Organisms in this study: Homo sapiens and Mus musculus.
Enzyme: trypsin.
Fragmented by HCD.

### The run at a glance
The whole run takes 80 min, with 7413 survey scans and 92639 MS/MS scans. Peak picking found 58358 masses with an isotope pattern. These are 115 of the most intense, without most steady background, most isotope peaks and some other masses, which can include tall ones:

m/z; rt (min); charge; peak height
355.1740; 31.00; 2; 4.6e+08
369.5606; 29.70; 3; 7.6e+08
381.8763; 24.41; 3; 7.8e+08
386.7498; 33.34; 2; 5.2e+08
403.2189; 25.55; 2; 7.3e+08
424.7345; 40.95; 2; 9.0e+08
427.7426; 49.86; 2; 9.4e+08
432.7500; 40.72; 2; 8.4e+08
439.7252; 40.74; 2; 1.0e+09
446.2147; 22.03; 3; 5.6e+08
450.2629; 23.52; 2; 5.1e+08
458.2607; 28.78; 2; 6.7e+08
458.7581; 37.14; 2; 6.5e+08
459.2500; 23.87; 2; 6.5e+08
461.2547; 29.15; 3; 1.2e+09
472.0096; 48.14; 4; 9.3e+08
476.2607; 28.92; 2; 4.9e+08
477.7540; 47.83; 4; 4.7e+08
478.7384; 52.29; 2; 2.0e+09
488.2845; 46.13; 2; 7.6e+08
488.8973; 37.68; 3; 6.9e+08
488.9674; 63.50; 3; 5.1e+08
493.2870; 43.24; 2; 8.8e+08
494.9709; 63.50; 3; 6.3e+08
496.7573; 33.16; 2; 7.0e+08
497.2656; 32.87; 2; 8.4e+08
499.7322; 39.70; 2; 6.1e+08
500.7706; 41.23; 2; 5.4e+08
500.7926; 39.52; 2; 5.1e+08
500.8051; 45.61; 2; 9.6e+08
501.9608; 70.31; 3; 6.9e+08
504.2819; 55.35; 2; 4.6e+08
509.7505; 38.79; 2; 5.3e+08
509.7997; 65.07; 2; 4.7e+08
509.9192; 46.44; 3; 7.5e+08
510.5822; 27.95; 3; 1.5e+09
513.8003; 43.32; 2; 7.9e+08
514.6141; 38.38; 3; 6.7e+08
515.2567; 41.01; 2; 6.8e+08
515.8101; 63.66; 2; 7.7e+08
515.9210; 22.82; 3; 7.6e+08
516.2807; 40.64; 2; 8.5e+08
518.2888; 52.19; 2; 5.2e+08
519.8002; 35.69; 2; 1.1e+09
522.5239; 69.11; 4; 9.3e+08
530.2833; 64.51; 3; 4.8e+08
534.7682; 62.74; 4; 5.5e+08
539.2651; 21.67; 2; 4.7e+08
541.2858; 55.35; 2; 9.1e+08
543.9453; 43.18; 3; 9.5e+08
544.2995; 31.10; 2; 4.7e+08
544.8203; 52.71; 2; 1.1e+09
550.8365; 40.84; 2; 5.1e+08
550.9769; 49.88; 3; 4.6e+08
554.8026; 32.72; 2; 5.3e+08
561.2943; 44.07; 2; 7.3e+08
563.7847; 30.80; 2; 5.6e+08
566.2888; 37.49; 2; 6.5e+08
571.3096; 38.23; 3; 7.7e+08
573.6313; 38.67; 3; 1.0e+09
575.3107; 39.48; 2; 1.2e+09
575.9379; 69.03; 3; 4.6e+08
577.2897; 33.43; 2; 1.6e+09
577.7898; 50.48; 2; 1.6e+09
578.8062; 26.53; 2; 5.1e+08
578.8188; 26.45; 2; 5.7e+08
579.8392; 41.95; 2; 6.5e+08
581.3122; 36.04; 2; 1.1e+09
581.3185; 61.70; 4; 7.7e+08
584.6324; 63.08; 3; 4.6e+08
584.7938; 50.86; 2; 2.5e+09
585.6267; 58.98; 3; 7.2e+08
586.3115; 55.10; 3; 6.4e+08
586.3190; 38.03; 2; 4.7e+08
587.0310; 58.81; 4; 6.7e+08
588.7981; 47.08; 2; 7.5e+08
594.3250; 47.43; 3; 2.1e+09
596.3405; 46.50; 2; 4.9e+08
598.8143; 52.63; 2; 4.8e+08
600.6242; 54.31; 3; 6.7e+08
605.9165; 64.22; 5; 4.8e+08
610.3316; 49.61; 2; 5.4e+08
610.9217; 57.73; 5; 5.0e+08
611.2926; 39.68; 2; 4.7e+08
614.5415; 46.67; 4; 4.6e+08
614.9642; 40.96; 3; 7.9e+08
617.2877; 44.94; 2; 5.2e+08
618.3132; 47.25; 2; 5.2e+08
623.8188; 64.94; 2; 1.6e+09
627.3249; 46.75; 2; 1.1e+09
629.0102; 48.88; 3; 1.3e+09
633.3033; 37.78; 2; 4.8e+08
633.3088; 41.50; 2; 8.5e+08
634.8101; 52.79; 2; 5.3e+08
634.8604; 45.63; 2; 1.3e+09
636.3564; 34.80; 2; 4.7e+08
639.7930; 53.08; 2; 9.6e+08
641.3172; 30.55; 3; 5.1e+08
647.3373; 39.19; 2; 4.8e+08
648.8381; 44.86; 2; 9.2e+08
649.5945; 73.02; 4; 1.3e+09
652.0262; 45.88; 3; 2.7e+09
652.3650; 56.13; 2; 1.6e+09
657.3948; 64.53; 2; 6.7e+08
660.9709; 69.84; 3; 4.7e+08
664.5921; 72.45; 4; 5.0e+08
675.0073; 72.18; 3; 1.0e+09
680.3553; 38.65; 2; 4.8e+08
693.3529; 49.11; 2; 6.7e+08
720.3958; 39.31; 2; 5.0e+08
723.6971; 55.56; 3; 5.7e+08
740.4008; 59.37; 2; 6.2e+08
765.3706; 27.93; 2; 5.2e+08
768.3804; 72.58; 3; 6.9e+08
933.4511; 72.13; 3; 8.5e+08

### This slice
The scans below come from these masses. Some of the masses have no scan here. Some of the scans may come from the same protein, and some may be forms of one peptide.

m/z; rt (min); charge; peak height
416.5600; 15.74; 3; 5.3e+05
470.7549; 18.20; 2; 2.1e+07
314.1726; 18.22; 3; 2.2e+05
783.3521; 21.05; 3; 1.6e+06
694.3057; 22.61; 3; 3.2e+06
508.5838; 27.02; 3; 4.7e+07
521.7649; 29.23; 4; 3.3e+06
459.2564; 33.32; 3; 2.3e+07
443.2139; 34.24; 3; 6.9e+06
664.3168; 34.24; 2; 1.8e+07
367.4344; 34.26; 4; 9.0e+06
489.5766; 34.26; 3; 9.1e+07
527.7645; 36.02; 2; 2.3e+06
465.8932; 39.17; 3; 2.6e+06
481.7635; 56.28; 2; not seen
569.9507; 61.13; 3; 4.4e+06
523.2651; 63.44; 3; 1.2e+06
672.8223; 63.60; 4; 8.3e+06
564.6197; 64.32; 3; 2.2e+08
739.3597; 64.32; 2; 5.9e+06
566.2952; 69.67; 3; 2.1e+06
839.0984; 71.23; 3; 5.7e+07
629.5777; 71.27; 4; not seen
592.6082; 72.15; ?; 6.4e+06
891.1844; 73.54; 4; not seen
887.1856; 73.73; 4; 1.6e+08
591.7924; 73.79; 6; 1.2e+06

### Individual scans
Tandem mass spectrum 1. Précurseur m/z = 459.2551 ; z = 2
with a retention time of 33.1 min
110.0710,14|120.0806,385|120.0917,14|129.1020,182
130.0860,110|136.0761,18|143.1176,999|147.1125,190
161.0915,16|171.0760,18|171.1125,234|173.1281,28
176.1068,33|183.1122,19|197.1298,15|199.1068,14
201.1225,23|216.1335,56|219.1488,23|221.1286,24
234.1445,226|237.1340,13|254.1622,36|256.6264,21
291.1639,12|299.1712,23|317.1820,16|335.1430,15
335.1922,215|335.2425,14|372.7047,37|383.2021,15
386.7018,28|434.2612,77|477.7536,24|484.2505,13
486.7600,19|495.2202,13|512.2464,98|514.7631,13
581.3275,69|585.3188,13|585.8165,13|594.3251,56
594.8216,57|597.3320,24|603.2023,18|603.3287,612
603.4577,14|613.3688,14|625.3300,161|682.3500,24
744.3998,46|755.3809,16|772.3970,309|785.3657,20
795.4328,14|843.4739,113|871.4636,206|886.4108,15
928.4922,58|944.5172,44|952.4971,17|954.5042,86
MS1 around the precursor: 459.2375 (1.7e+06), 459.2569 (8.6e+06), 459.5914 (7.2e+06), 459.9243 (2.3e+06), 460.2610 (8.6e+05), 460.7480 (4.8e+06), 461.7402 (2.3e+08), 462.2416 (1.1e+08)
Top candidate: GIGAGQISSK
Estimated confidence: 99%
Protein: Protein phosphatase 4 regulatory subunit 3C2 (Ppp4r3c2, A2ADI4)
Interpreted peaks: 143.1176 a2+, 171.1125 b2+, 234.1445 y2+, 147.1125 y1+, 129.1020 y1-H2O+, 130.0860 y1-NH3+, 434.2612 y4+, 216.1335 y2-H2O+, 597.3320 b7+, 299.1712 b4+, 484.2505 b6+
Probable co-eluting peptide: AVPREELFVTSK/3 at m/z 459.26, with 335.1922 y3+, 581.3275 y5+, 682.3500 b6+, 795.4328 b7+, 952.4971 y8+

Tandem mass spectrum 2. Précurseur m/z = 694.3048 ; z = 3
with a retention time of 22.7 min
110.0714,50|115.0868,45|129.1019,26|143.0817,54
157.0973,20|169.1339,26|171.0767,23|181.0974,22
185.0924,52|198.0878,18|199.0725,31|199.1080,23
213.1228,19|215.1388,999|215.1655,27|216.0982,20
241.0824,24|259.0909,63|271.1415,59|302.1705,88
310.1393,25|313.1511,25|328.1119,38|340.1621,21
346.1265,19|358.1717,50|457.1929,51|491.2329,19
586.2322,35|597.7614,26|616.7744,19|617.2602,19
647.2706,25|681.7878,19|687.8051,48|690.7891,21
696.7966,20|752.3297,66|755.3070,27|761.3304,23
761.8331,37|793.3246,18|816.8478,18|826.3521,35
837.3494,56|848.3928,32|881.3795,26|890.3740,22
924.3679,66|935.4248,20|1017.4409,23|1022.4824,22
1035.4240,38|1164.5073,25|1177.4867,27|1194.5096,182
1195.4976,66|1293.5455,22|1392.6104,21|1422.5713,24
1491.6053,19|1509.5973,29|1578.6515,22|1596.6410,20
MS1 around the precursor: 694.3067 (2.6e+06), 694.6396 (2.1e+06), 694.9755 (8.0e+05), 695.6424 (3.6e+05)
Top candidate: AAQSPQQHSSGDPTEEESPV
Estimated confidence: 99%
Protein: Monocarboxylate transporter 1 (Slc16a1, P53986)
Interpreted peaks: 215.1388 y2+, 1194.5096 b12+, 302.1705 y3+, 752.3297 b15-H2O++, 259.0909 internal EE, 271.1415 b3+, 143.0817 b2+, 185.0924 internal SP, 457.1929 internal PTEE, 358.1717 b4+, 110.0714 imm H, 687.8051 b14-H2O++, 115.0868 a2+, 328.1119 internal EES-H2O, 761.8331 b15++ isotope, 586.2322 internal PTEEE, 848.3928 b8+, 1177.4867 b12-NH3+, 881.3795 b17-H2O++, 597.7614 b12++, 313.1511 internal QSP, 241.0824 internal EE-H2O, 761.3304 b15++, 199.1080 internal PT, 181.0974 internal PT-H2O, 890.3740 b17++, 340.1621 b4-H2O+, 1392.6104 b14+, 216.0982 internal QS, 935.4248 b9+, 157.0973 internal SP-CO, 346.1265 internal EES, 491.2329 internal PQQH, 816.8478 b16-H2O++, 198.0878 internal QS-H2O

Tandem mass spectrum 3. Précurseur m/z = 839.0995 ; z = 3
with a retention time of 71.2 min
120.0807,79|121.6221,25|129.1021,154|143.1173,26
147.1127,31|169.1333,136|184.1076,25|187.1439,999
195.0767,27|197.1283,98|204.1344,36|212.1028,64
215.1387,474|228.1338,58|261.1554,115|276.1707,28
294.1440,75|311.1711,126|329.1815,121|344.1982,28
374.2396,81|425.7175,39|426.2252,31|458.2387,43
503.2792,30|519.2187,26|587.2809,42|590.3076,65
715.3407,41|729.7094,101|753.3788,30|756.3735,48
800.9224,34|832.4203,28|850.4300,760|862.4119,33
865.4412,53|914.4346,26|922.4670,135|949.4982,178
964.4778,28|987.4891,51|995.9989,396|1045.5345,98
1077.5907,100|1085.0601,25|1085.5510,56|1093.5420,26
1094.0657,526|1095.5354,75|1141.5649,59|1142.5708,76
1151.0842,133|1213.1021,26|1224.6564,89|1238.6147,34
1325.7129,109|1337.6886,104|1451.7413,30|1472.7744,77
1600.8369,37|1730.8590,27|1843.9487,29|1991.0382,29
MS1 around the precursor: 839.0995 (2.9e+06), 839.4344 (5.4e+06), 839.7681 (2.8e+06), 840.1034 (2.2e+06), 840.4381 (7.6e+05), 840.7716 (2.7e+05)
Top candidate: TLNPVFNEQFTFKVPYSELGGK
Estimated confidence: 99%
Protein: Synaptotagmin-1 (Syt1, P46096)
Interpreted peaks: 187.1439 a2+, 850.4300 y8+, 1094.0657 y19++, 215.1387 b2+, 995.9989 y17++, 949.4982 y9+, 129.1021 y1-H2O+, 922.4670 y16++, 1151.0842 y20++, 311.1711 b3-H2O+, 329.1815 b3+, 261.1554 y3+, 1325.7129 y12+, 729.7094 y19+++, 1077.5907 y10+, 197.1283 b2-H2O+, 1045.5345 y18++, 1224.6564 y11+, 374.2396 y4+, 120.0807 imm F, 1472.7744 y13+, 1142.5708 y20-NH3++, 590.3076 y6+, 212.1028 internal NP, 228.1338 internal LN, 1085.5510 y19-NH3++, 865.4412 y15++, 987.4891 y17-NH3++, 458.2387 internal NPVF, 587.2809 internal PVFNE, 715.3407 internal PVFNEQ, 425.7175 y8++, 1600.8369 y14+, 204.1344 y2+, 800.9224 y14++, 147.1127 y1+, 503.2792 y5+, 753.3788 y7+, 832.4203 y8-H2O+, 276.1707 internal FK, 344.1982 internal PVF, 519.2187 internal FNEQ, 1085.0601 y19-H2O++, 184.1076 internal NP-CO

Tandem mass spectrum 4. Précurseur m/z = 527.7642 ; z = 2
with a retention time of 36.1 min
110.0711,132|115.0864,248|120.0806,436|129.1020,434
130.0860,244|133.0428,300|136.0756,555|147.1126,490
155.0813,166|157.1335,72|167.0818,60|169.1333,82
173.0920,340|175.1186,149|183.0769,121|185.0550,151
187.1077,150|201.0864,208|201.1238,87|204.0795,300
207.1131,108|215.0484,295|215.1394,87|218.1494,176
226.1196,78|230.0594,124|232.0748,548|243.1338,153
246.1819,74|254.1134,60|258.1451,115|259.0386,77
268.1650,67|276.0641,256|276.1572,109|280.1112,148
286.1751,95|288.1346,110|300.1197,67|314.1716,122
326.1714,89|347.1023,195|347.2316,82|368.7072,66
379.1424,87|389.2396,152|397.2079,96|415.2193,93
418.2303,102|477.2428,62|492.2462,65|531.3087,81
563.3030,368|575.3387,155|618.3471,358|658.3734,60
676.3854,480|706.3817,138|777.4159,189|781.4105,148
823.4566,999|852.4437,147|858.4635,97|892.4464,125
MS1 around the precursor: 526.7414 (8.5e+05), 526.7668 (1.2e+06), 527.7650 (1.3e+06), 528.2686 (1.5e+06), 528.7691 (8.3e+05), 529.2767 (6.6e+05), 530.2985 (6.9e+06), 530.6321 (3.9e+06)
Top candidate: AC[Carbamidomethyl]FLSETVK
Estimated confidence: 99%
Protein: L-2-hydroxyglutarate dehydrogenase, mitochondrial (L2hgdh, Q91YP0)
Interpreted peaks: 823.4566 y7+, 232.0748 b2+, 147.1126 y1+, 676.3854 y6+, 120.0806 imm F, 129.1020 y1-H2O+, 563.3030 y5+, 204.0795 a2+, 133.0428 imm C(cam), 130.0860 y1-NH3+, 379.1424 b3+, 347.2316 y3+, 246.1819 y2+, 492.2462 y8++, 658.3734 y6-H2O+
Probable co-eluting peptide: C[Carbamidomethyl]DAMSVLEK/2 at m/z 526.74, with 276.0641 b2+, 276.1572 y2+, 347.1023 b3+, 389.2396 y3+, 575.3387 y5+, 706.3817 y6+, 777.4159 y7+, 892.4464 y8+

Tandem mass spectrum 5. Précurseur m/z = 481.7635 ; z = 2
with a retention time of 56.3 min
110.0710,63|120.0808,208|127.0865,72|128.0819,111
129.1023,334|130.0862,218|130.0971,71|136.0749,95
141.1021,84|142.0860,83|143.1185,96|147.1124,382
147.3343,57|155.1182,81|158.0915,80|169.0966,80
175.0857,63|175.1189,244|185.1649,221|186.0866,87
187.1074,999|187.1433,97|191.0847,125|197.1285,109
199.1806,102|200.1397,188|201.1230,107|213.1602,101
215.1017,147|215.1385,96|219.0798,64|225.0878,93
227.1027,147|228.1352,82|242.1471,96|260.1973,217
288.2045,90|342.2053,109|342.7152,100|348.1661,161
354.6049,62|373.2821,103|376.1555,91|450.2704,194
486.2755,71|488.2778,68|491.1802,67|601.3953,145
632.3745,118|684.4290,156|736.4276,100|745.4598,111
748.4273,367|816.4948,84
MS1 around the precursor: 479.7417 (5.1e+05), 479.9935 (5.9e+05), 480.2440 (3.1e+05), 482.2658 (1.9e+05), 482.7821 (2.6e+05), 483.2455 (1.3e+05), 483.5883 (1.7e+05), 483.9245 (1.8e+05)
Top candidate: DVM[Oxidation]EVILK
Estimated confidence: 99%
Protein: L-2-hydroxyglutarate dehydrogenase, mitochondrial (L2hgdh, Q91YP0)
Interpreted peaks: 187.1074 a2+, 147.1124 y1+, 748.4273 y6+, 129.1023 y1-H2O+, 130.0862 y1-NH3+, 260.1973 y2+, 684.4290 y6-CH4SO+, 215.1017 b2+, 601.3953 y5+, 342.2053 internal EVI, 373.2821 y3+, 376.1555 internal VM[Oxidation]E, 491.1802 b4+

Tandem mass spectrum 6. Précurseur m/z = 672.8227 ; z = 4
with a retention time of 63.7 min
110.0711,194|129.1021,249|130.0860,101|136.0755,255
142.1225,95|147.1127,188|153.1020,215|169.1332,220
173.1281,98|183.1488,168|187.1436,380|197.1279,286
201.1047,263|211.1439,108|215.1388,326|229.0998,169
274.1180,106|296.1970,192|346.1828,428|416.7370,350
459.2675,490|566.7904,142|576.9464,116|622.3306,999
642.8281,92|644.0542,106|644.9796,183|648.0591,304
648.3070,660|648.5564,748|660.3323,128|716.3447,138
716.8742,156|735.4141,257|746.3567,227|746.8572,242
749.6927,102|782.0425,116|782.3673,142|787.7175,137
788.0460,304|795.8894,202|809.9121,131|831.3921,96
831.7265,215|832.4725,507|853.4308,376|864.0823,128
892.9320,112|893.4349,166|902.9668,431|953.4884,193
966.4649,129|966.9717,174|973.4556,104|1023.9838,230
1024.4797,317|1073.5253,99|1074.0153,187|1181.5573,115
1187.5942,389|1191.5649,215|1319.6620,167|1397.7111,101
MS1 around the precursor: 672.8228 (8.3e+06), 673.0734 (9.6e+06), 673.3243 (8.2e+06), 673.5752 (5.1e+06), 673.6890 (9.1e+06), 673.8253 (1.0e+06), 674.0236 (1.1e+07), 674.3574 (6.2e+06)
Top candidate: VPMNTVDFGHVTEEWRDLQSAEK
Estimated confidence: 99%
Protein: Synaptotagmin-1 (Syt1, P46096)
Interpreted peaks: 648.5564 y22++++ 2nd isotope, 648.3070 y22++++ isotope, 1024.4797 y17++ isotope, 648.0591 y22++++, 197.1279 b2+, 129.1021 y1-H2O+, 746.8572 y12++ isotope, 1023.9838 y17++, 746.3567 y12++, 169.1332 a2+, 831.7265 y21+++ isotope, 795.8894 y13++, 110.0711 imm H, 147.1127 y1+, 966.9717 y16++ isotope, 893.4349 y15++ isotope, 566.7904 y9++, 966.4649 y16++, 892.9320 y15++, 749.6927 y19+++, 130.0860 y1-NH3+, 831.3921 y21+++
Probable co-eluting peptide: LTVSWLKDDEPLYIGNR/3 at m/z 673.69, with 215.1388 b2+, 346.1828 y3+, 459.2675 y4+, 622.3306 y5+, 735.4141 y6+, 832.4725 y7+, 1187.5942 b10+, 1191.5649 y10+, 1319.6620 y11+

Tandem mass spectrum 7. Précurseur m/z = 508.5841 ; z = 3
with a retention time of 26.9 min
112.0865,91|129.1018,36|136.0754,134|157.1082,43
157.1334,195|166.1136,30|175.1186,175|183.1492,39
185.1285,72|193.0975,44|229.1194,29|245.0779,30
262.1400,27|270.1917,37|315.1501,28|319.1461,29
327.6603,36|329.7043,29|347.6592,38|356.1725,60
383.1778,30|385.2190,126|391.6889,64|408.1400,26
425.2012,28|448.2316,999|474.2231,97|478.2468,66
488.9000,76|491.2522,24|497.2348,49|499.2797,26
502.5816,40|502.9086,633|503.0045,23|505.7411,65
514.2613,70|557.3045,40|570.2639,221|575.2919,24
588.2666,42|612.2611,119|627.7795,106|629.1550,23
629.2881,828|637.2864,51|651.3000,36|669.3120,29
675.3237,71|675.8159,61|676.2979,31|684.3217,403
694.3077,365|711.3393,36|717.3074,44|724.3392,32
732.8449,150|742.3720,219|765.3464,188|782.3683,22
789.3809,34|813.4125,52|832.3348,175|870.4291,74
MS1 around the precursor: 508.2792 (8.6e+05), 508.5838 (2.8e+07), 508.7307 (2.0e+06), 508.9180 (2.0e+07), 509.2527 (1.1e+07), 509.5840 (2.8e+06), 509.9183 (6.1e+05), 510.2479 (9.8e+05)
Top candidate: RLDEDLAGYC[Carbamidomethyl]RR
Estimated confidence: 99%
Protein: 2',3'-cyclic-nucleotide 3'-phosphodiesterase (Cnp, P16330)
Interpreted peaks: 448.2316 y7++, 629.2881 b5+, 502.9086 prec-NH3+++, 684.3217 y11++, 694.3077 y5-NH3+, 570.2639 y9++, 742.3720 b6+, 157.1334 internal LA-CO, 765.3464 y6-NH3+, 175.1186 y1+, 136.0754 imm Y, 385.2190 b3+, 612.2611 b5-NH3+, 627.7795 y10++, 474.2231 y3-NH3+, 112.0865 imm R-NH3, 870.4291 b8+, 185.1285 internal LA, 675.3237 b11++, 514.2613 b4+, 505.7411 y8++, 391.6889 y6++, 675.8159 y11-NH3++, 356.1725 y5++, 813.4125 b7+, 637.2864 y4-NH3+, 497.2348 b4-NH3+, 157.1082 y1-H2O+, 588.2666 b10-H2O++, 502.5816 prec-H2O+++, 347.6592 y5-NH3++, 270.1917 b2+, 711.3393 y5+, 327.6603 y4++, 166.1136 y2++, 245.0779 internal DE, 383.1778 y6-NH3++, 319.1461 y4-NH3++, 229.1194 internal LD, 315.1501 b5++, 491.2522 y3+, 782.3683 y6+

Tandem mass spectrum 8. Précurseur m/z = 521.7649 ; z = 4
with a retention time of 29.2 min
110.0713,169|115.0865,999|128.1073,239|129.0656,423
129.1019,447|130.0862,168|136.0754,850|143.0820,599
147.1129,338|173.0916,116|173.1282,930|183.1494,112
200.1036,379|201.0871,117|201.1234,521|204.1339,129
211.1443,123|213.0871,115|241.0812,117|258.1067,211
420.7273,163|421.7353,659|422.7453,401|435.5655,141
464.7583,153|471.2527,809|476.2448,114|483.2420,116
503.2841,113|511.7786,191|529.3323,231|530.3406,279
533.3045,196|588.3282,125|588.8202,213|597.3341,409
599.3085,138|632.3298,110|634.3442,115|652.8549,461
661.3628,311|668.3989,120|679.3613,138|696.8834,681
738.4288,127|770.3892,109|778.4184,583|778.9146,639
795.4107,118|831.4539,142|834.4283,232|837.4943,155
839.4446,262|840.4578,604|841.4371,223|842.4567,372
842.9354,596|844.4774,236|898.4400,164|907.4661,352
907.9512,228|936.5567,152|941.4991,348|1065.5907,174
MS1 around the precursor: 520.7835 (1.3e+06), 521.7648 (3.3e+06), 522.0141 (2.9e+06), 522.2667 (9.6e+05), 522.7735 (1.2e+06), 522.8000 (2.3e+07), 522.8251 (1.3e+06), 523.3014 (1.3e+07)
Top candidate: AAGAEEYAQQEVVKRSYGK
Estimated confidence: 99%
Protein: 2',3'-cyclic-nucleotide 3'-phosphodiesterase (Cnp, P16330)
Interpreted peaks: 115.0865 a2+, 136.0754 imm Y, 696.8834 y12++, 778.9146 y13++ isotope, 143.0820 b2+, 842.9354 y14++, 778.4184 y13++, 652.8549 y11-NH3++, 129.1019 y1-H2O+, 129.0656 internal AG, 597.3341 y10++, 200.1036 b3+, 907.4661 y15++, 147.1129 y1+, 661.3628 y11++, 834.4283 y14-NH3++, 588.8202 y10-NH3++, 258.1067 internal QE, 533.3045 y9++, 1065.5907 y9+, 130.0862 y1-NH3+, 898.4400 y15-H2O++, 837.4943 y7+, 936.5567 y8+, 204.1339 y2+, 738.4288 y6+, 588.3282 y10-H2O++, 201.0871 internal AE, 173.0916 internal AE-CO

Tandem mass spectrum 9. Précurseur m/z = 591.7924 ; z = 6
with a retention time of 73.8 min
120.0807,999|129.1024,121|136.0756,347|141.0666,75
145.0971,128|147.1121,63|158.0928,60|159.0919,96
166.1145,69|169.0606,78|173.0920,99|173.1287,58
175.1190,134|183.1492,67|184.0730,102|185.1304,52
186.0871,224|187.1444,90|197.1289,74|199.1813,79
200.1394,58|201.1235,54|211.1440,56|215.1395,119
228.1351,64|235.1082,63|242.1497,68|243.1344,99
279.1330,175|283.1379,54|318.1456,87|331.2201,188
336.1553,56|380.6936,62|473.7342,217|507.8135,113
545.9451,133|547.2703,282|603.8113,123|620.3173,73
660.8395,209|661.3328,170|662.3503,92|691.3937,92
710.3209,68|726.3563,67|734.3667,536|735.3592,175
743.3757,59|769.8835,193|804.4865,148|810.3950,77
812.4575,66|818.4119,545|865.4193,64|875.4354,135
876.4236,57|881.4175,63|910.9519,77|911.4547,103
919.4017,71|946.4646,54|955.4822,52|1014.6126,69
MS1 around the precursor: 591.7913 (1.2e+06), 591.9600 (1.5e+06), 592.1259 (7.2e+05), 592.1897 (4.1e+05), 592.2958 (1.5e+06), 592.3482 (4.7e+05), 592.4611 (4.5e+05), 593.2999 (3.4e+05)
Top candidate: ATYATSDFTLLELNNAANPAFNLFWAGWDRR
Estimated confidence: 90%
Protein: Protease 1 (P15636, Achromobacter lyticus), a common contaminant
Interpreted peaks: 120.0807 imm F, 818.4119 y13++, 734.3667 y11++, 136.0756 imm Y, 547.2703 y8++, 186.0871 internal NA, 473.7342 y7++, 660.8395 y10++, 769.8835 y12++, 331.2201 y2+, 875.4354 y14++, 175.1190 y1+, 545.9451 y13+++, 145.0971 a2+, 603.8113 y9++, 215.1395 internal TL, 911.4547 y15++ isotope, 173.0920 b2+, 243.1344 internal LE, 159.0919 imm W, 187.1444 internal TL-CO, 318.1456 b3-H2O+, 910.9519 y15++, 197.1289 internal TL-H2O, 166.1145 y2++, 228.1351 internal LN, 235.1082 internal YA, 380.6936 y6++, 158.0928 y1-NH3+, 200.1394 internal LN-CO, 336.1553 b3+, 946.4646 y7+, 283.1379 internal ANP

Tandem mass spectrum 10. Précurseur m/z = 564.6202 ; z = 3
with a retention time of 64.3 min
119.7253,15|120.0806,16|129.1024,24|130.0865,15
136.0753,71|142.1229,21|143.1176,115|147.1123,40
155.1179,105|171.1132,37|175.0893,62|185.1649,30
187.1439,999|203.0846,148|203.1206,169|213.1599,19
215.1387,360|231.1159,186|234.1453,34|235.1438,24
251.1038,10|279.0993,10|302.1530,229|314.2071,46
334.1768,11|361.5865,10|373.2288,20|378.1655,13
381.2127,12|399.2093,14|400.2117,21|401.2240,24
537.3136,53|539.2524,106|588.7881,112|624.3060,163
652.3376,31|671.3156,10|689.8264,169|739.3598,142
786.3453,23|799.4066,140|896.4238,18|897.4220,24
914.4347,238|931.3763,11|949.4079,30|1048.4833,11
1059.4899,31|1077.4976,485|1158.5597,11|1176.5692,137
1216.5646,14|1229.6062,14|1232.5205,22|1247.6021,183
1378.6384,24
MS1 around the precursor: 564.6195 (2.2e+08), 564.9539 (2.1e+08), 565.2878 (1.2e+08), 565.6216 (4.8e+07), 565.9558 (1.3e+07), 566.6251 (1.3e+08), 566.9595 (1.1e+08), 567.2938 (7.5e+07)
Top candidate: TLVMAVYDFDRFSK
Estimated confidence: 99%
Protein: Synaptotagmin-1 (Syt1, P46096)
Interpreted peaks: 187.1439 a2+, 1077.4976 y8+, 215.1387 b2+, 914.4347 y7+, 302.1530 internal VMA, 231.1159 internal VM, 1247.6021 y10+, 689.8264 y11++, 203.1206 internal VM-CO, 624.3060 y10++, 203.0846 internal MA, 739.3598 y12++, 799.4066 y6+, 1176.5692 y9+, 143.1176 internal AV-CO, 588.7881 y9++, 539.2524 y8++, 136.0753 imm Y, 175.0893 internal MA-CO, 537.3136 y4+, 314.2071 b3+, 147.1123 y1+, 171.1132 internal AV, 234.1453 y2+, 1059.4899 y8-H2O+, 652.3376 y5+, 185.1649 internal LV-CO, 129.1024 y1-H2O+, 401.2240 internal VMAV, 1378.6384 y11+, 400.2117 y6++, 213.1599 internal LV, 896.4238 y7-H2O+, 120.0806 imm F, 130.0865 y1-NH3+, 378.1655 internal VYD, 381.2127 y3+, 1158.5597 y9-H2O+, 334.1768 internal AVY, 279.0993 internal YD, 251.1038 internal YD-CO

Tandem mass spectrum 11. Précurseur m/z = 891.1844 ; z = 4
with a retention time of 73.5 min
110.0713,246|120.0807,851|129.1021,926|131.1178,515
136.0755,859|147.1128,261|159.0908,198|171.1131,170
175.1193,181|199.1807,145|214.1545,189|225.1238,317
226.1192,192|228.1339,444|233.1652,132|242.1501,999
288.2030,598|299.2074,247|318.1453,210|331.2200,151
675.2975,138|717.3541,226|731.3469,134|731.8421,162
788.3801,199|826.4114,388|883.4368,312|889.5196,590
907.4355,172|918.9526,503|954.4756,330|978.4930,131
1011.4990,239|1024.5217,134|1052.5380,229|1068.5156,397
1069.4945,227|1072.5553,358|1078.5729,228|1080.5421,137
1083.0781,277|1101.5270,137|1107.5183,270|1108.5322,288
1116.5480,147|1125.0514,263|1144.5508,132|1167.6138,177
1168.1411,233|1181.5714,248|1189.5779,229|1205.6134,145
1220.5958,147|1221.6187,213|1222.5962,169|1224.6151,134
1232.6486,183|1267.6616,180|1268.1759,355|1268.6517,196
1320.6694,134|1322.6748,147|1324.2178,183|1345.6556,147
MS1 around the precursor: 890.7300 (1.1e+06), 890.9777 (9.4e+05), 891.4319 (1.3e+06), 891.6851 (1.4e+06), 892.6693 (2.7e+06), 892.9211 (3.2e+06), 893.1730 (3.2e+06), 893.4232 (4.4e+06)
Top candidate: ATYATSDFTLLELNNAANPAFNLFW[Oxidation]AGWDRR
Estimated confidence: 15%
Other contenders: ATYATSDFTLLELNNAANPAFNLFWAGW[Oxidation]DRR [15%]; ATYATSDFTLLELNNAANP[Oxidation]AFNLFWAGWDRR [10%]
Positional isomers that this scan does not fully resolve.
Protein: Protease 1 (P15636, Achromobacter lyticus), a common contaminant, if the peptide is right
Interpreted peaks, taking the likeliest candidate: 136.0755 imm Y, 120.0807 imm F, 918.9526 y15++, 1068.5156 y18++, 826.4114 y13++, 954.4756 y16++, 883.4368 y14++, 1125.0514 y19++, 1011.4990 y17++, 1189.5779 y20++, 318.1453 b3-H2O+, 159.0908 imm W, 175.1193 y1+, 1222.5962 y9+, 331.2200 y2+, 1116.5480 y19-NH3++

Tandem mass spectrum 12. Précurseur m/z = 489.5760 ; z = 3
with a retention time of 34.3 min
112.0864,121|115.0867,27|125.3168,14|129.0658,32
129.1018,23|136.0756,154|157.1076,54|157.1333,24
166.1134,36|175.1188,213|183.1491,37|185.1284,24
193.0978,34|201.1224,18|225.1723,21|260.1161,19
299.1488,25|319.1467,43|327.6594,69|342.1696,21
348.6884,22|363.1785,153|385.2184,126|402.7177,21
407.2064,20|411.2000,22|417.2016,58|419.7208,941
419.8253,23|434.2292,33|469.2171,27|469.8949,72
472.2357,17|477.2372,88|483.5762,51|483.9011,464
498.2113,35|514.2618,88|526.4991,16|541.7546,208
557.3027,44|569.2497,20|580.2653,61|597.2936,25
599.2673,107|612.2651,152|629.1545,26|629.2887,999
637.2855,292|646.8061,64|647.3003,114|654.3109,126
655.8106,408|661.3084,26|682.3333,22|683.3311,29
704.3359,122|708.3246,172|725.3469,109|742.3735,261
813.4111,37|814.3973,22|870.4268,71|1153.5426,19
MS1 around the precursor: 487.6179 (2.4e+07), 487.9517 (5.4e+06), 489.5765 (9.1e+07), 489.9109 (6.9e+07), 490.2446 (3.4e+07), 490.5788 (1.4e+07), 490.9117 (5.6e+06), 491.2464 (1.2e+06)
Against scan 7, the neutral mass is about 57.02 Da lighter. The peaks in common include scan 7's b3+, b4+, b5+, b6+, b7+, b8+, y1+ and y2++. Moved by the same mass, divided by the ion's charge: scan 7's b11++ to 646.8061, y3+ to 434.2292, y4++ to 299.1488, y5+ to 654.3109, y5++ to 327.6594.
Top candidate: RLDEDLAGYCRR
Estimated confidence: 99%
Protein: 2',3'-cyclic-nucleotide 3'-phosphodiesterase (Cnp, P16330)
Interpreted peaks: 629.2887 b5+, 419.7208 y7++, 483.9011 prec-NH3+++, 655.8106 y11++, 637.2855 y5-NH3+, 742.3735 b6+, 175.1188 y1+, 541.7546 y9++, 708.3246 y6-NH3+, 136.0756 imm Y, 363.1785 y6++, 612.2651 b5-NH3+, 385.2184 b3+, 654.3109 y5+, 112.0864 imm R-NH3, 647.3003 y11-NH3++, 725.3469 y6+, 599.2673 y10++, 477.2372 y8++, 514.2618 b4+, 870.4268 b8+, 327.6594 y5++, 646.8061 b11++, 580.2653 y4-NH3+, 417.2016 y3-NH3+, 157.1076 y1-H2O+, 483.5762 prec-H2O+++, 319.1467 y5-NH3++, 813.4111 b7+, 166.1134 y2++, 434.2292 y3+, 129.0658 internal AG, 299.1488 y4++, 597.2936 y4+, 185.1284 internal LA, 157.1333 internal LA-CO, 407.2064 b7++, 260.1161 internal CR

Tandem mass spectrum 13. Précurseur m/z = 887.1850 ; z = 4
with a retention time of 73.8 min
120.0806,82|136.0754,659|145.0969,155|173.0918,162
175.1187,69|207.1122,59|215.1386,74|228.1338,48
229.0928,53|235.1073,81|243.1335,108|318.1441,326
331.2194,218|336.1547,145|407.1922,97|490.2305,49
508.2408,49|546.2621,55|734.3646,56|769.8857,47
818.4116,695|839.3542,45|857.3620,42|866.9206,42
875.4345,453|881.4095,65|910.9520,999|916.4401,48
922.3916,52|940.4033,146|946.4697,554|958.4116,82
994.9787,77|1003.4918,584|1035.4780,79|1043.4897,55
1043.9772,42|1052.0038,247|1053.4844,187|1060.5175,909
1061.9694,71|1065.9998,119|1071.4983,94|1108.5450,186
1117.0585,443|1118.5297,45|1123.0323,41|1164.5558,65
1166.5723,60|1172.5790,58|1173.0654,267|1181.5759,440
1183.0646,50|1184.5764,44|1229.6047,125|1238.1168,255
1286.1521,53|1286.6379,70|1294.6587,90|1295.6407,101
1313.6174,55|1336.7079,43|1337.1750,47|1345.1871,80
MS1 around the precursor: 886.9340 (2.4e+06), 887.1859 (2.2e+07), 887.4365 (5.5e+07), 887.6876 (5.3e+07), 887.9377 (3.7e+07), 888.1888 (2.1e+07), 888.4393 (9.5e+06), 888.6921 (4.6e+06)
The same neutral mass as scan 9, in a different charge state and at about the same time. Shared peaks include that scan's y1+, y2+, y7+, y11++, y12++, y13++, y14++ and y15++.
Top candidate: ATYATSDFTLLELNNAANPAFNLFWAGWDRR
Estimated confidence: 99%
Protein: Protease 1 (P15636, Achromobacter lyticus), a common contaminant
Interpreted peaks: 910.9520 y15++, 1060.5175 y18++, 818.4116 y13++, 136.0754 imm Y, 1003.4918 y17++, 946.4697 y7+, 875.4345 y14++, 1117.0585 y19++, 1181.5759 y20++, 318.1441 b3-H2O+, 1173.0654 y20-NH3++, 1238.1168 y21++, 1052.0038 y18-NH3++, 331.2194 y2+, 1053.4844 b10-H2O+, 1108.5450 y19-NH3++, 173.0918 b2+, 145.0969 a2+, 940.4033 b9-H2O+, 336.1547 b3+, 1229.6047 y21-NH3++, 243.1335 internal LE, 407.1922 b4+, 1071.4983 b10+, 1294.6587 y22++, 120.0806 imm F, 958.4116 b9+, 235.1073 internal YA, 1345.1871 y23++, 994.9787 y17-NH3++, 215.1386 internal TL, 175.1187 y1+, 1166.5723 b11-H2O+, 207.1122 internal YA-CO, 1172.5790 y20-H2O++, 734.3646 y11++, 1313.6174 b12+, 229.0928 internal NN, 1286.1521 y22-NH3++, 490.2305 b5-H2O+, 508.2408 b5+, 228.1338 internal LN, 769.8857 y12++, 839.3542 b8-H2O+, 1184.5764 b11+, 857.3620 b8+, 866.9206 y14-NH3++

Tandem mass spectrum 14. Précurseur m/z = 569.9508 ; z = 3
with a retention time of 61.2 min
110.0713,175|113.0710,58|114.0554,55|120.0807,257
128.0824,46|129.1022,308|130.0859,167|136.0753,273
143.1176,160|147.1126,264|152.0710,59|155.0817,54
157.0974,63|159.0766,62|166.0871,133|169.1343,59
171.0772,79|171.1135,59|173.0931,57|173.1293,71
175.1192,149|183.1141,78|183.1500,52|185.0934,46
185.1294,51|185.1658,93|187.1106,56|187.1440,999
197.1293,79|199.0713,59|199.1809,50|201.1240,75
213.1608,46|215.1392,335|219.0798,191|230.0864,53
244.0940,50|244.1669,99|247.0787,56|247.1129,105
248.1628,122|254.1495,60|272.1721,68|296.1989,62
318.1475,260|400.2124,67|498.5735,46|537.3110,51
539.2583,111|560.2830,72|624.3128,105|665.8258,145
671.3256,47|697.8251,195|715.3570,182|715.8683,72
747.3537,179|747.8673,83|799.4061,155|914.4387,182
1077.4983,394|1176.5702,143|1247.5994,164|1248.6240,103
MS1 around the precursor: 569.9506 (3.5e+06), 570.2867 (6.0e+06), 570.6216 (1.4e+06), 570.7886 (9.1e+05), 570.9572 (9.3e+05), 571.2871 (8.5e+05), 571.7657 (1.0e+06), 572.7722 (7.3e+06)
Compared with scan 10, the neutral mass is about 15.99 Da heavier. Shared peaks include that scan's y6+, y6++, y7+, y8+, y8++, y9+, y10+ and y10++. Moved by the same mass, divided by the ion's charge: that scan's y11++ to 697.8251, y12++ to 747.3537.
Top candidate: TLVM[Oxidation]AVYDFDRFSK
Estimated confidence: 99%
Protein: Synaptotagmin-1 (Syt1, P46096)
Interpreted peaks: 187.1440 a2+, 1077.4983 y8+, 215.1392 b2+, 129.1022 y1-H2O+, 136.0753 imm Y, 147.1126 y1+, 318.1475 internal VM[Oxidation]A, 120.0807 imm F, 697.8251 y11++, 219.0798 internal M[Oxidation]A, 914.4387 y7+, 715.3570 y12-CH4SO++, 747.3537 y12++, 130.0859 y1-NH3+, 1247.5994 y10+, 143.1176 internal AV-CO, 799.4061 y6+, 665.8258 y11-CH4SO++, 1176.5702 y9+, 539.2583 y8++, 624.3128 y10++, 247.1129 internal VM[Oxidation], 185.1658 internal LV-CO, 197.1293 b2-H2O+, 400.2124 y6++, 296.1989 b3-H2O+, 171.1135 internal AV, 537.3110 y4+, 498.5735 y12+++, 213.1608 internal LV

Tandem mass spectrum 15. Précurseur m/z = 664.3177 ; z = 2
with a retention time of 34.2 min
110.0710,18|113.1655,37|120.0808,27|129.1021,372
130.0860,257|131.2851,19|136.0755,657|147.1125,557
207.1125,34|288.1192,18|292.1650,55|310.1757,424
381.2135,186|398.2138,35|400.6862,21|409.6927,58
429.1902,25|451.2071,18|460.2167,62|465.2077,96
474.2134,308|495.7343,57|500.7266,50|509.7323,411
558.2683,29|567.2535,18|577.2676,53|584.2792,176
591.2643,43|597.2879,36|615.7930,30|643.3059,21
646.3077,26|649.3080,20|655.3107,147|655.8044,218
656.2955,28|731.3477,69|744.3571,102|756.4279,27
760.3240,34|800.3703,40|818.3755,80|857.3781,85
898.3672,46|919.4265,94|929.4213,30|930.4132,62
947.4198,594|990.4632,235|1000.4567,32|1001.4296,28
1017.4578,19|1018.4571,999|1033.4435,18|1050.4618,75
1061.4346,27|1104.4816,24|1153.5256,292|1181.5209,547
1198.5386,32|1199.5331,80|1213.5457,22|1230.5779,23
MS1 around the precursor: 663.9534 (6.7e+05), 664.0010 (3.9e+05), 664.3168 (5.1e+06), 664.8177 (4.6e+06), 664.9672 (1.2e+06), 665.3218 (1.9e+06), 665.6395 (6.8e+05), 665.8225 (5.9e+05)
Top candidate: PGSRADFSEAYK
Estimated confidence: 99%
Protein: 2',3'-cyclic-nucleotide 3'-phosphodiesterase (Cnp, P16330)
Interpreted peaks: 1018.4571 b10+, 136.0755 imm Y, 947.4198 b9+, 147.1125 y1+, 1181.5209 b11+, 310.1757 y2+, 509.7323 b10++, 129.1021 y1-H2O+, 474.2134 b9++, 1153.5256 a11+, 130.0860 y1-NH3+, 990.4632 a10+, 655.8044 prec-NH3++, 381.2135 y3+, 584.2792 b6+, 655.3107 prec-H2O++, 744.3571 y6+, 465.2077 b9-H2O++, 919.4265 a9+, 818.3755 b8+, 731.3477 b7+, 930.4132 y8+, 409.6927 b8++, 292.1650 y2-H2O+, 500.7266 b10-H2O++, 591.2643 b11++, 800.3703 b8-H2O+, 597.2879 y5+, 398.2138 b4+, 615.7930 y11++, 1001.4296 b10-NH3+, 120.0808 imm F, 1230.5779 y11+, 1213.5457 y11-NH3+, 400.6862 b8-H2O++, 288.1192 internal SEA, 567.2535 b6-NH3+

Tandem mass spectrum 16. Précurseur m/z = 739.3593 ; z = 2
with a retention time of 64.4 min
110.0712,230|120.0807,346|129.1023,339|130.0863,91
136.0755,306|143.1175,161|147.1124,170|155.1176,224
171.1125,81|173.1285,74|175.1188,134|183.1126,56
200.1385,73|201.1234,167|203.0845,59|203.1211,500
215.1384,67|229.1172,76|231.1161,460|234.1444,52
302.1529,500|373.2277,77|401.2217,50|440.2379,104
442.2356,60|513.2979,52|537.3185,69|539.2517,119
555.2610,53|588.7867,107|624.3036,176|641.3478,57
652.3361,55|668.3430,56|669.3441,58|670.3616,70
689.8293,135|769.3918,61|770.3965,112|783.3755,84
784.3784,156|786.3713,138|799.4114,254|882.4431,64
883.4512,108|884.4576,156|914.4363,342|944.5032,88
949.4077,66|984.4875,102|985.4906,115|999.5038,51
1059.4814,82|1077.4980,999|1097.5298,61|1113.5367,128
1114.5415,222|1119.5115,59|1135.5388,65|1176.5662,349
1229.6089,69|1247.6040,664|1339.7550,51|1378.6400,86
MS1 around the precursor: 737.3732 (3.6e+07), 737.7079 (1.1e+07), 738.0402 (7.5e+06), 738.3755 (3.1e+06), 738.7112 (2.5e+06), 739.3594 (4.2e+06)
Against scan 10, this peptide measures about 214.13 Da lighter. The two peak together, so the shorter may have broken off the longer in the ion source. Recurring here: that scan's y8+, y8++, y9+, y9++, y10+, y10++, y11+ and y11++.
Top candidate: VMAVYDFDRFSK
Estimated confidence: 99%
Protein: Synaptotagmin-1 (Syt1, P46096)
Interpreted peaks: 1077.4980 y8+, 1247.6040 y10+, 203.1211 a2+, 302.1529 b3+, 231.1161 b2+, 1176.5662 y9+, 120.0807 imm F, 914.4363 y7+, 129.1023 y1-H2O+, 136.0755 imm Y, 799.4114 y6+, 624.3036 y10++, 147.1124 y1+, 143.1175 internal AV-CO, 689.8293 y11++, 539.2517 y8++, 588.7867 y9++, 130.0863 y1-NH3+, 1378.6400 y11+, 1059.4814 y8-H2O+, 171.1125 internal AV, 373.2277 a4+, 537.3185 y4+, 203.0845 internal MA, 652.3361 y5+, 234.1444 y2+, 401.2217 b4+

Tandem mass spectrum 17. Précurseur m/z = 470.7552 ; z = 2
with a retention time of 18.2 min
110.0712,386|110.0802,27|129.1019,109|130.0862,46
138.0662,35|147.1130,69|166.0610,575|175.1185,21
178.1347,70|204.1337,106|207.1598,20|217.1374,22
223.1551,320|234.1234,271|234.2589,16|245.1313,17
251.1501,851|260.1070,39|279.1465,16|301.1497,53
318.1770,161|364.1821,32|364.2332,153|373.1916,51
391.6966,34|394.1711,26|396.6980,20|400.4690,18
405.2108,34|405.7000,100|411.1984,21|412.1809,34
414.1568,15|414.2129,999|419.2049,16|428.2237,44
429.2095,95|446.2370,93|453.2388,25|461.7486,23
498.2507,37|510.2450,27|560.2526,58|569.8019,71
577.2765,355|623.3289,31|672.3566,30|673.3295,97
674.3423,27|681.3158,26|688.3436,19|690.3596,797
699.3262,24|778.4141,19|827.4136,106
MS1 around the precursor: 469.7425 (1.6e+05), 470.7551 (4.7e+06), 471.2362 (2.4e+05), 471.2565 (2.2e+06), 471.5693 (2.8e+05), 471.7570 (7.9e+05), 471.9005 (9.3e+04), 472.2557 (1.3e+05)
Top candidate: IHLMQNGK
Estimated confidence: 99%
Protein: Synaptotagmin-1 (Syt1, P46096) (or a close relative)
Interpreted peaks: 414.2129 y7++, 251.1501 b2+, 690.3596 y6+, 110.0712 imm H, 577.2765 y5+, 223.1551 a2+, 318.1770 y3+, 364.2332 b3+, 129.1019 y1-H2O+, 204.1337 y2+, 827.4136 y7+, 405.7000 y7-NH3++, 673.3295 y6-NH3+, 429.2095 y4-NH3+, 446.2370 y4+, 147.1130 y1+, 560.2526 y5-NH3+, 301.1497 y3-NH3+, 373.1916 internal LMQ, 130.0862 y1-NH3+, 428.2237 y4-H2O+, 260.1070 internal MQ, 623.3289 b5+, 510.2450 internal HLMQ, 461.7486 prec-H2O++, 217.1374 internal LM-CO, 245.1313 internal LM

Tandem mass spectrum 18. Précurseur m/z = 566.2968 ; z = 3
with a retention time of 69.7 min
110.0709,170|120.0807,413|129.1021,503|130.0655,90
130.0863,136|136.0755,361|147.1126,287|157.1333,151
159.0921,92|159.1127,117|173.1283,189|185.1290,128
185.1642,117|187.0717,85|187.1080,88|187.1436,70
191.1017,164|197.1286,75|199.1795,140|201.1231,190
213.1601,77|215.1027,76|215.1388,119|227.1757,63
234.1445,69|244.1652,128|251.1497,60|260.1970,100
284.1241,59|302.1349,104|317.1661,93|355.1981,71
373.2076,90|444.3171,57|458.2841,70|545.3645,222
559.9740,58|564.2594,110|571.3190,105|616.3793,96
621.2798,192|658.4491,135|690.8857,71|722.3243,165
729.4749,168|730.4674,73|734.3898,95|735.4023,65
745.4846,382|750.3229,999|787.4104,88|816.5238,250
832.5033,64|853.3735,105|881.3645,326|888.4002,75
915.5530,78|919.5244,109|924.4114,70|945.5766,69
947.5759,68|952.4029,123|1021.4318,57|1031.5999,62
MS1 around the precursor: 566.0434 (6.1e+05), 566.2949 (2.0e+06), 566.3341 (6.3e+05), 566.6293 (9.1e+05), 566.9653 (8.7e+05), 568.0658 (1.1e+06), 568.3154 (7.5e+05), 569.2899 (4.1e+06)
Top candidate: RMFEGEMASLTAILK
Estimated confidence: 99%
Protein: Ketosamine-3-kinase (Fn3krp, Q8K274)
Interpreted peaks: 750.3229 b6+, 129.1021 y1-H2O+, 120.0807 imm F, 745.4846 y7+, 881.3645 b7+, 147.1126 y1+, 816.5238 y8+, 545.3645 y5+, 621.2798 b5+, 201.1231 internal SL, 173.1283 internal SL-CO, 722.3243 a6+, 157.1333 internal AI-CO, 199.1795 internal IL-CO, 130.0863 y1-NH3+, 658.4491 y6+, 185.1290 internal AI, 952.4029 b8+, 215.1388 internal LT, 564.2594 b4+, 853.3735 a7+, 302.1349 b5-H2O++, 260.1970 y2+, 373.2076 internal ASLT, 187.0717 internal EG, 197.1286 internal LT-H2O, 924.4114 a8+, 187.1436 y3++, 227.1757 internal IL, 1021.4318 b9-H2O+, 444.3171 y4+

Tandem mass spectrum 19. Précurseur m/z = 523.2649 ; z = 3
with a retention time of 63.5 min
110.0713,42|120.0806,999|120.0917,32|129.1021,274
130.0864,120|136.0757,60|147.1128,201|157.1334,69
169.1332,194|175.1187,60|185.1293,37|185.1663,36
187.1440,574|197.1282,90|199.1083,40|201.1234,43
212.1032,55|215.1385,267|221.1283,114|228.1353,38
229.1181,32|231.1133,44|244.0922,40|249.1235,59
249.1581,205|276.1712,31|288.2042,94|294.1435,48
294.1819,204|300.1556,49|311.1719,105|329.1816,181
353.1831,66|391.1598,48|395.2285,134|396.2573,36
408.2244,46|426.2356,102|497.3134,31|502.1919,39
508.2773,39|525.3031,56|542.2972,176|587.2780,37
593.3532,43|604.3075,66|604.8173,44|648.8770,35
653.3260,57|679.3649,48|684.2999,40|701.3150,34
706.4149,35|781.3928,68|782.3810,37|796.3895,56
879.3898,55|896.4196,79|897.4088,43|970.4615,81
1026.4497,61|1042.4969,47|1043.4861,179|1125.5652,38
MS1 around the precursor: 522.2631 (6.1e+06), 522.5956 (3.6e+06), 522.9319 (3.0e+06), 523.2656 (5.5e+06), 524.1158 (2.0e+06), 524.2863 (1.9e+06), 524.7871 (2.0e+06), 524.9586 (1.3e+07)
Top candidate: TLNPVFN[Ammonia-loss]EQFTFK
Estimated confidence: 40%
Other contenders: TLNPVFNEQ[Ammonia-loss]FTFK [30%]
Positional isomers that this scan does not fully resolve.
Protein: Synaptotagmin-1 (Syt1, P46096), if the peptide is right
Interpreted peaks, taking the likeliest candidate: 120.0806 imm F, 187.1440 a2+, 129.1021 y1-H2O+, 215.1385 b2+, 294.1819 y2+, 147.1128 y1+, 329.1816 b3+, 1043.4861 y8+, 542.2972 y4+, 395.2285 y3+, 130.0864 y1-NH3+, 221.1283 internal FT-CO, 311.1719 b3-H2O+, 426.2356 b4+, 197.1282 b2-H2O+, 896.4196 y7+, 781.3928 y6-H2O+, 1026.4497 y8-NH3+, 249.1235 internal FT, 653.3260 y5-NH3+, 525.3031 b5+, 212.1032 internal NP, 879.3898 y7-NH3+, 408.2244 b4-H2O+, 231.1133 internal FT-H2O, 508.2773 b5-NH3+, 502.1919 internal FN[Ammonia-loss]EQ, 228.1353 internal LN, 276.1712 y2-H2O+

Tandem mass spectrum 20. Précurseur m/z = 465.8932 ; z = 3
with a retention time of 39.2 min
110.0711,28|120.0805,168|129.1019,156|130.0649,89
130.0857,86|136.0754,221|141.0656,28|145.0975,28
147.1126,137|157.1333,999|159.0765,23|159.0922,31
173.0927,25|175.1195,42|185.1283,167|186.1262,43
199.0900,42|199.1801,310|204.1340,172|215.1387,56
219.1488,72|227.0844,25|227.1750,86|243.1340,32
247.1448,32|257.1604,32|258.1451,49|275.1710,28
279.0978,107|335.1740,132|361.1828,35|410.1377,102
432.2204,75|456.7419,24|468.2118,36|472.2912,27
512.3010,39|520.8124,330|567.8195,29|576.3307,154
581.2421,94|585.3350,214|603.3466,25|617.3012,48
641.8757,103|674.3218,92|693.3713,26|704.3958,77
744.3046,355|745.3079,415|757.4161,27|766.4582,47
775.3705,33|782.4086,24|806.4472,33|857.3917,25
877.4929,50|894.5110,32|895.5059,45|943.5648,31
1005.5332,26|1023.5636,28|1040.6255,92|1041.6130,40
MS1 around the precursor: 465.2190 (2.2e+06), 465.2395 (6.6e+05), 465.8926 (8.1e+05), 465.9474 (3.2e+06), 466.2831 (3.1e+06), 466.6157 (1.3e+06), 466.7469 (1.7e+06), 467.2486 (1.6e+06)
Top candidate: VFTSWTGGGAAAS[Formyl]R
Estimated confidence: 40%
Protein: Protease 1 (P15636, Achromobacter lyticus), a common contaminant, if the peptide is right
Interpreted peaks: 120.0805 imm F, 674.3218 y8+, 432.2204 y4+, 219.1488 a2+, 617.3012 y7+, 175.1195 y1+, 361.1828 y3+, 775.3705 y9+, 247.1448 b2+, 159.0922 imm W

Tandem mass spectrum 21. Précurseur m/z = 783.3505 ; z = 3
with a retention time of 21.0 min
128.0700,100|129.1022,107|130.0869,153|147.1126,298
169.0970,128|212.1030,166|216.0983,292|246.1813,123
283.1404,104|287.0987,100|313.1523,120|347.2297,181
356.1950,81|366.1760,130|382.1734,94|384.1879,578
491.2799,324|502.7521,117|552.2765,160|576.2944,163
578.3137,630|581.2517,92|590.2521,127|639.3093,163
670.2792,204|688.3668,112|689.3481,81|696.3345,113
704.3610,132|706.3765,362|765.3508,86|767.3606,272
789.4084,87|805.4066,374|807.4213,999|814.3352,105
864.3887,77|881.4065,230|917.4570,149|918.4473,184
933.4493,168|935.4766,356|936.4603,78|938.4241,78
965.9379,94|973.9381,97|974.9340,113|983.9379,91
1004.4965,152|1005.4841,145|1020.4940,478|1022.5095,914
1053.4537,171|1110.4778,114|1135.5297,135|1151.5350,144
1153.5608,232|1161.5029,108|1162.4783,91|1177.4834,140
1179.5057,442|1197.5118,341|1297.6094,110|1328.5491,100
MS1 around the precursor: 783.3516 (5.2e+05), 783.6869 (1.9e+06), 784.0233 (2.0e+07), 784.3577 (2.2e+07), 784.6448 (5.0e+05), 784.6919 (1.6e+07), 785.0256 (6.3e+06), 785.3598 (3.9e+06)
Top candidate: APNTPASGANGDGS[Dehydrated]M[Oxidation]SQTQSGSTVK
Estimated confidence: 70%
Other contenders: APNTPASGANGDGSM[Oxidation]S[Dehydrated]QTQSGSTVK [15%]
Positional isomers that this scan does not fully resolve.
Protein: Protease 1 (P15636, Achromobacter lyticus), a common contaminant
Interpreted peaks, taking the likeliest candidate: 807.4213 y8+, 1022.5095 y10+, 578.3137 y6+, 384.1879 b4+, 1179.5057 b14+, 706.3765 y7+, 935.4766 y9+, 491.2799 y5+, 147.1126 y1+, 216.0983 internal NT, 767.3606 b9+, 881.4065 b10+, 918.4473 y9-NH3+, 347.2297 y3+, 1053.4537 b12+, 212.1030 internal PN, 639.3093 b7+, 552.2765 b6+, 130.0869 y1-NH3+, 1004.4965 y10-H2O+, 917.4570 y9-H2O+, 1005.4841 y10-NH3+, 1151.5350 y11-H2O+, 366.1760 b4-H2O+, 169.0970 b2+, 246.1813 y2+, 313.1523 internal PNT, 502.7521 y10-H2O++, 1110.4778 b13+, 696.3345 b8+, 688.3668 y7-H2O+, 1161.5029 b14-H2O+, 129.1022 y1-H2O+, 283.1404 b3+, 287.0987 internal NGD, 973.9381 y21-H2O++, 1162.4783 b14-NH3+, 789.4084 y8-H2O+, 356.1950 a4+, 689.3481 y7-NH3+, 938.4241 b11+, 864.3887 b10-NH3+

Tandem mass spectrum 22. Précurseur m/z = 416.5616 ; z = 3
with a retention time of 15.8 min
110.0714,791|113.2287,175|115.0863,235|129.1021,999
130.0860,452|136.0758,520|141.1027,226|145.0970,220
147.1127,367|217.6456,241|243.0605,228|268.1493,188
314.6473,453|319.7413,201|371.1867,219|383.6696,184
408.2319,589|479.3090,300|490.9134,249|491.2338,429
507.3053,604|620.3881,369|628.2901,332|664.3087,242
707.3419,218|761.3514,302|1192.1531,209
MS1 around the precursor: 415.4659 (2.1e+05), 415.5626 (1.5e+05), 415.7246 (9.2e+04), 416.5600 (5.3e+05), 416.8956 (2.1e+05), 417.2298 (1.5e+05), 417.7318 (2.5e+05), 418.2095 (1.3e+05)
Top candidate: RPPGVLHC[Carbamidomethyl]T[Dehydrated]TK
Estimated confidence: 45%
Other contenders: RPPGVLHC[Carbamidomethyl]TT[Dehydrated]K [45%]
Positional isomers that this scan does not fully resolve.
Protein: 2',3'-cyclic-nucleotide 3'-phosphodiesterase (Cnp, P16330)
Interpreted peaks, taking the likeliest candidate: 129.1021 y1-H2O+, 110.0714 imm H, 507.3053 b5+, 408.2319 b4+, 314.6473 y5++, 130.0860 y1-NH3+, 491.2338 y4+, 620.3881 b6+, 147.1127 y1+, 628.2901 y5+, 479.3090 a5+, 371.1867 y6++

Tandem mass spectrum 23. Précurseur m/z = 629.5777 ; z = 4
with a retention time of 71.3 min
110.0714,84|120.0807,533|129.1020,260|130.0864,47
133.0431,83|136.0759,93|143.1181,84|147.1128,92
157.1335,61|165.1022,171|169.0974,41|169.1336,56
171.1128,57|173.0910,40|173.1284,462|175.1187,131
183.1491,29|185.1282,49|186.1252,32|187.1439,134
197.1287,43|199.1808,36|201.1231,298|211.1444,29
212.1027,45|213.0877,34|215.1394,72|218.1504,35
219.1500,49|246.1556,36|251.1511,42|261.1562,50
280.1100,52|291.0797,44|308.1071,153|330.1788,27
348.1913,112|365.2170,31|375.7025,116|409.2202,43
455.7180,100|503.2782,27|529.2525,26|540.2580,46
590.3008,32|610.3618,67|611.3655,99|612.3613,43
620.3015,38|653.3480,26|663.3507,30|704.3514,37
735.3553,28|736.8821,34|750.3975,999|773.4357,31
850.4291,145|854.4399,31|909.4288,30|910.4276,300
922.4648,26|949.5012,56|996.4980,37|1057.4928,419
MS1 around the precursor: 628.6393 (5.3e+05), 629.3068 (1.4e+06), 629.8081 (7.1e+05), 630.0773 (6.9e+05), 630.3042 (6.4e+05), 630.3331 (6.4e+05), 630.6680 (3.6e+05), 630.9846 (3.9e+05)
The same neutral mass as scan 3, at another charge and at about the same time. Shared peaks include scan 3's b2+, y1+, y3+, y5+, y8+, y9+ and y16++.
Top candidate: TLNPVFNEQFTFKVPYSELGGK
Estimated confidence: 90%
Protein: Synaptotagmin-1 (Syt1, P46096)
Interpreted peaks: 120.0807 imm F, 129.1020 y1-H2O+, 850.4291 y8+, 187.1439 a2+, 136.0759 imm Y, 147.1128 y1+, 215.1394 b2+, 949.5012 y9+, 261.1562 y3+, 130.0864 y1-NH3+, 197.1287 b2-H2O+, 736.8821 y13++, 186.1252 y2-H2O+, 663.3507 y12++, 503.2782 y5+, 922.4648 y16++

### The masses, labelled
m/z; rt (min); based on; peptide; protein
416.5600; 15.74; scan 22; RPPGVLHC[Carbamidomethyl]T[Dehydrated]TK (site uncertain); Cnp
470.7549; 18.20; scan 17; IHLMQNGK; Syt1 (or a close relative)
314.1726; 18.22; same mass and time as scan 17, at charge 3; IHLMQNGK; Syt1 (or a close relative)
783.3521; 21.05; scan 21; APNTPASGANGDGS[Dehydrated]M[Oxidation]SQTQSGSTVK (site uncertain); Protease 1 (P15636) of Achromobacter lyticus, a contaminant
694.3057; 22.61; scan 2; AAQSPQQHSSGDPTEEESPV; Slc16a1
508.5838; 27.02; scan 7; RLDEDLAGYC[Carbamidomethyl]RR; Cnp
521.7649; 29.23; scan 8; AAGAEEYAQQEVVKRSYGK; Cnp
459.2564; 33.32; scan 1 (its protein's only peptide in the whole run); GIGAGQISSK; Ppp4r3c2 (rests on one peptide)
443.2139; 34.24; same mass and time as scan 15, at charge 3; PGSRADFSEAYK; Cnp
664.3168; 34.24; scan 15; PGSRADFSEAYK; Cnp
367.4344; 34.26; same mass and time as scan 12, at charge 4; RLDEDLAGYCRR; Cnp
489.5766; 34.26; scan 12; RLDEDLAGYCRR; Cnp
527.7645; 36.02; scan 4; AC[Carbamidomethyl]FLSETVK; L2hgdh
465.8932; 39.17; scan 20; VFTSWTGGGAAAS[Formyl]R (only a guess); Protease 1 (P15636) of Achromobacter lyticus, a contaminant, if the peptide is right
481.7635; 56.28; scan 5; DVM[Oxidation]EVILK; L2hgdh
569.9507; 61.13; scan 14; TLVM[Oxidation]AVYDFDRFSK; Syt1
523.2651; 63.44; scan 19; TLNPVFN[Ammonia-loss]EQFTFK (only a guess); Syt1, if the peptide is right
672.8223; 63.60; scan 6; VPMNTVDFGHVTEEWRDLQSAEK; Syt1
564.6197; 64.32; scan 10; TLVMAVYDFDRFSK; Syt1
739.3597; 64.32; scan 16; VMAVYDFDRFSK; Syt1
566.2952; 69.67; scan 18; RMFEGEMASLTAILK; Fn3krp
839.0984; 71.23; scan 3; TLNPVFNEQFTFKVPYSELGGK; Syt1
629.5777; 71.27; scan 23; TLNPVFNEQFTFKVPYSELGGK; Syt1
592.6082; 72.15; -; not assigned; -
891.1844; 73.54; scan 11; ATYATSDFTLLELNNAANPAFNLFW[Oxidation]AGWDRR (only a guess); Protease 1 (P15636) of Achromobacter lyticus, a contaminant, if the peptide is right
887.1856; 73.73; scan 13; ATYATSDFTLLELNNAANPAFNLFWAGWDRR; Protease 1 (P15636) of Achromobacter lyticus, a contaminant
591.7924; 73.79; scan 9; ATYATSDFTLLELNNAANPAFNLFWAGWDRR; Protease 1 (P15636) of Achromobacter lyticus, a contaminant

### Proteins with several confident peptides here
- Scans 3, 6, 10, 14, 16, 17 and 23: 5 peptides of Synaptotagmin-1 (Syt1, P46096). These scans cover residues 201-236, 245-267 and 314-321 of its 421 residues. 1 of the peptides could also come from a close relative. Scan 19 may belong here too.
- Scans 4 and 5: 2 peptides of L-2-hydroxyglutarate dehydrogenase, mitochondrial (L2hgdh, Q91YP0). These scans cover residues 348-355 and 376-384 of its 464 residues.
- Scans 7, 8, 12, 15 and 22: 4 peptides of 2',3'-cyclic-nucleotide 3'-phosphodiesterase (Cnp, P16330). These scans cover residues 90-113, 244-254 and 261-279 of its 420 residues.
- Scans 9, 13 and 21: 2 peptides of Protease 1 (P15636, Achromobacter lyticus), a common contaminant. These scans cover residues 287-342 of its 653 residues. Scans 11 and 20 may belong here too.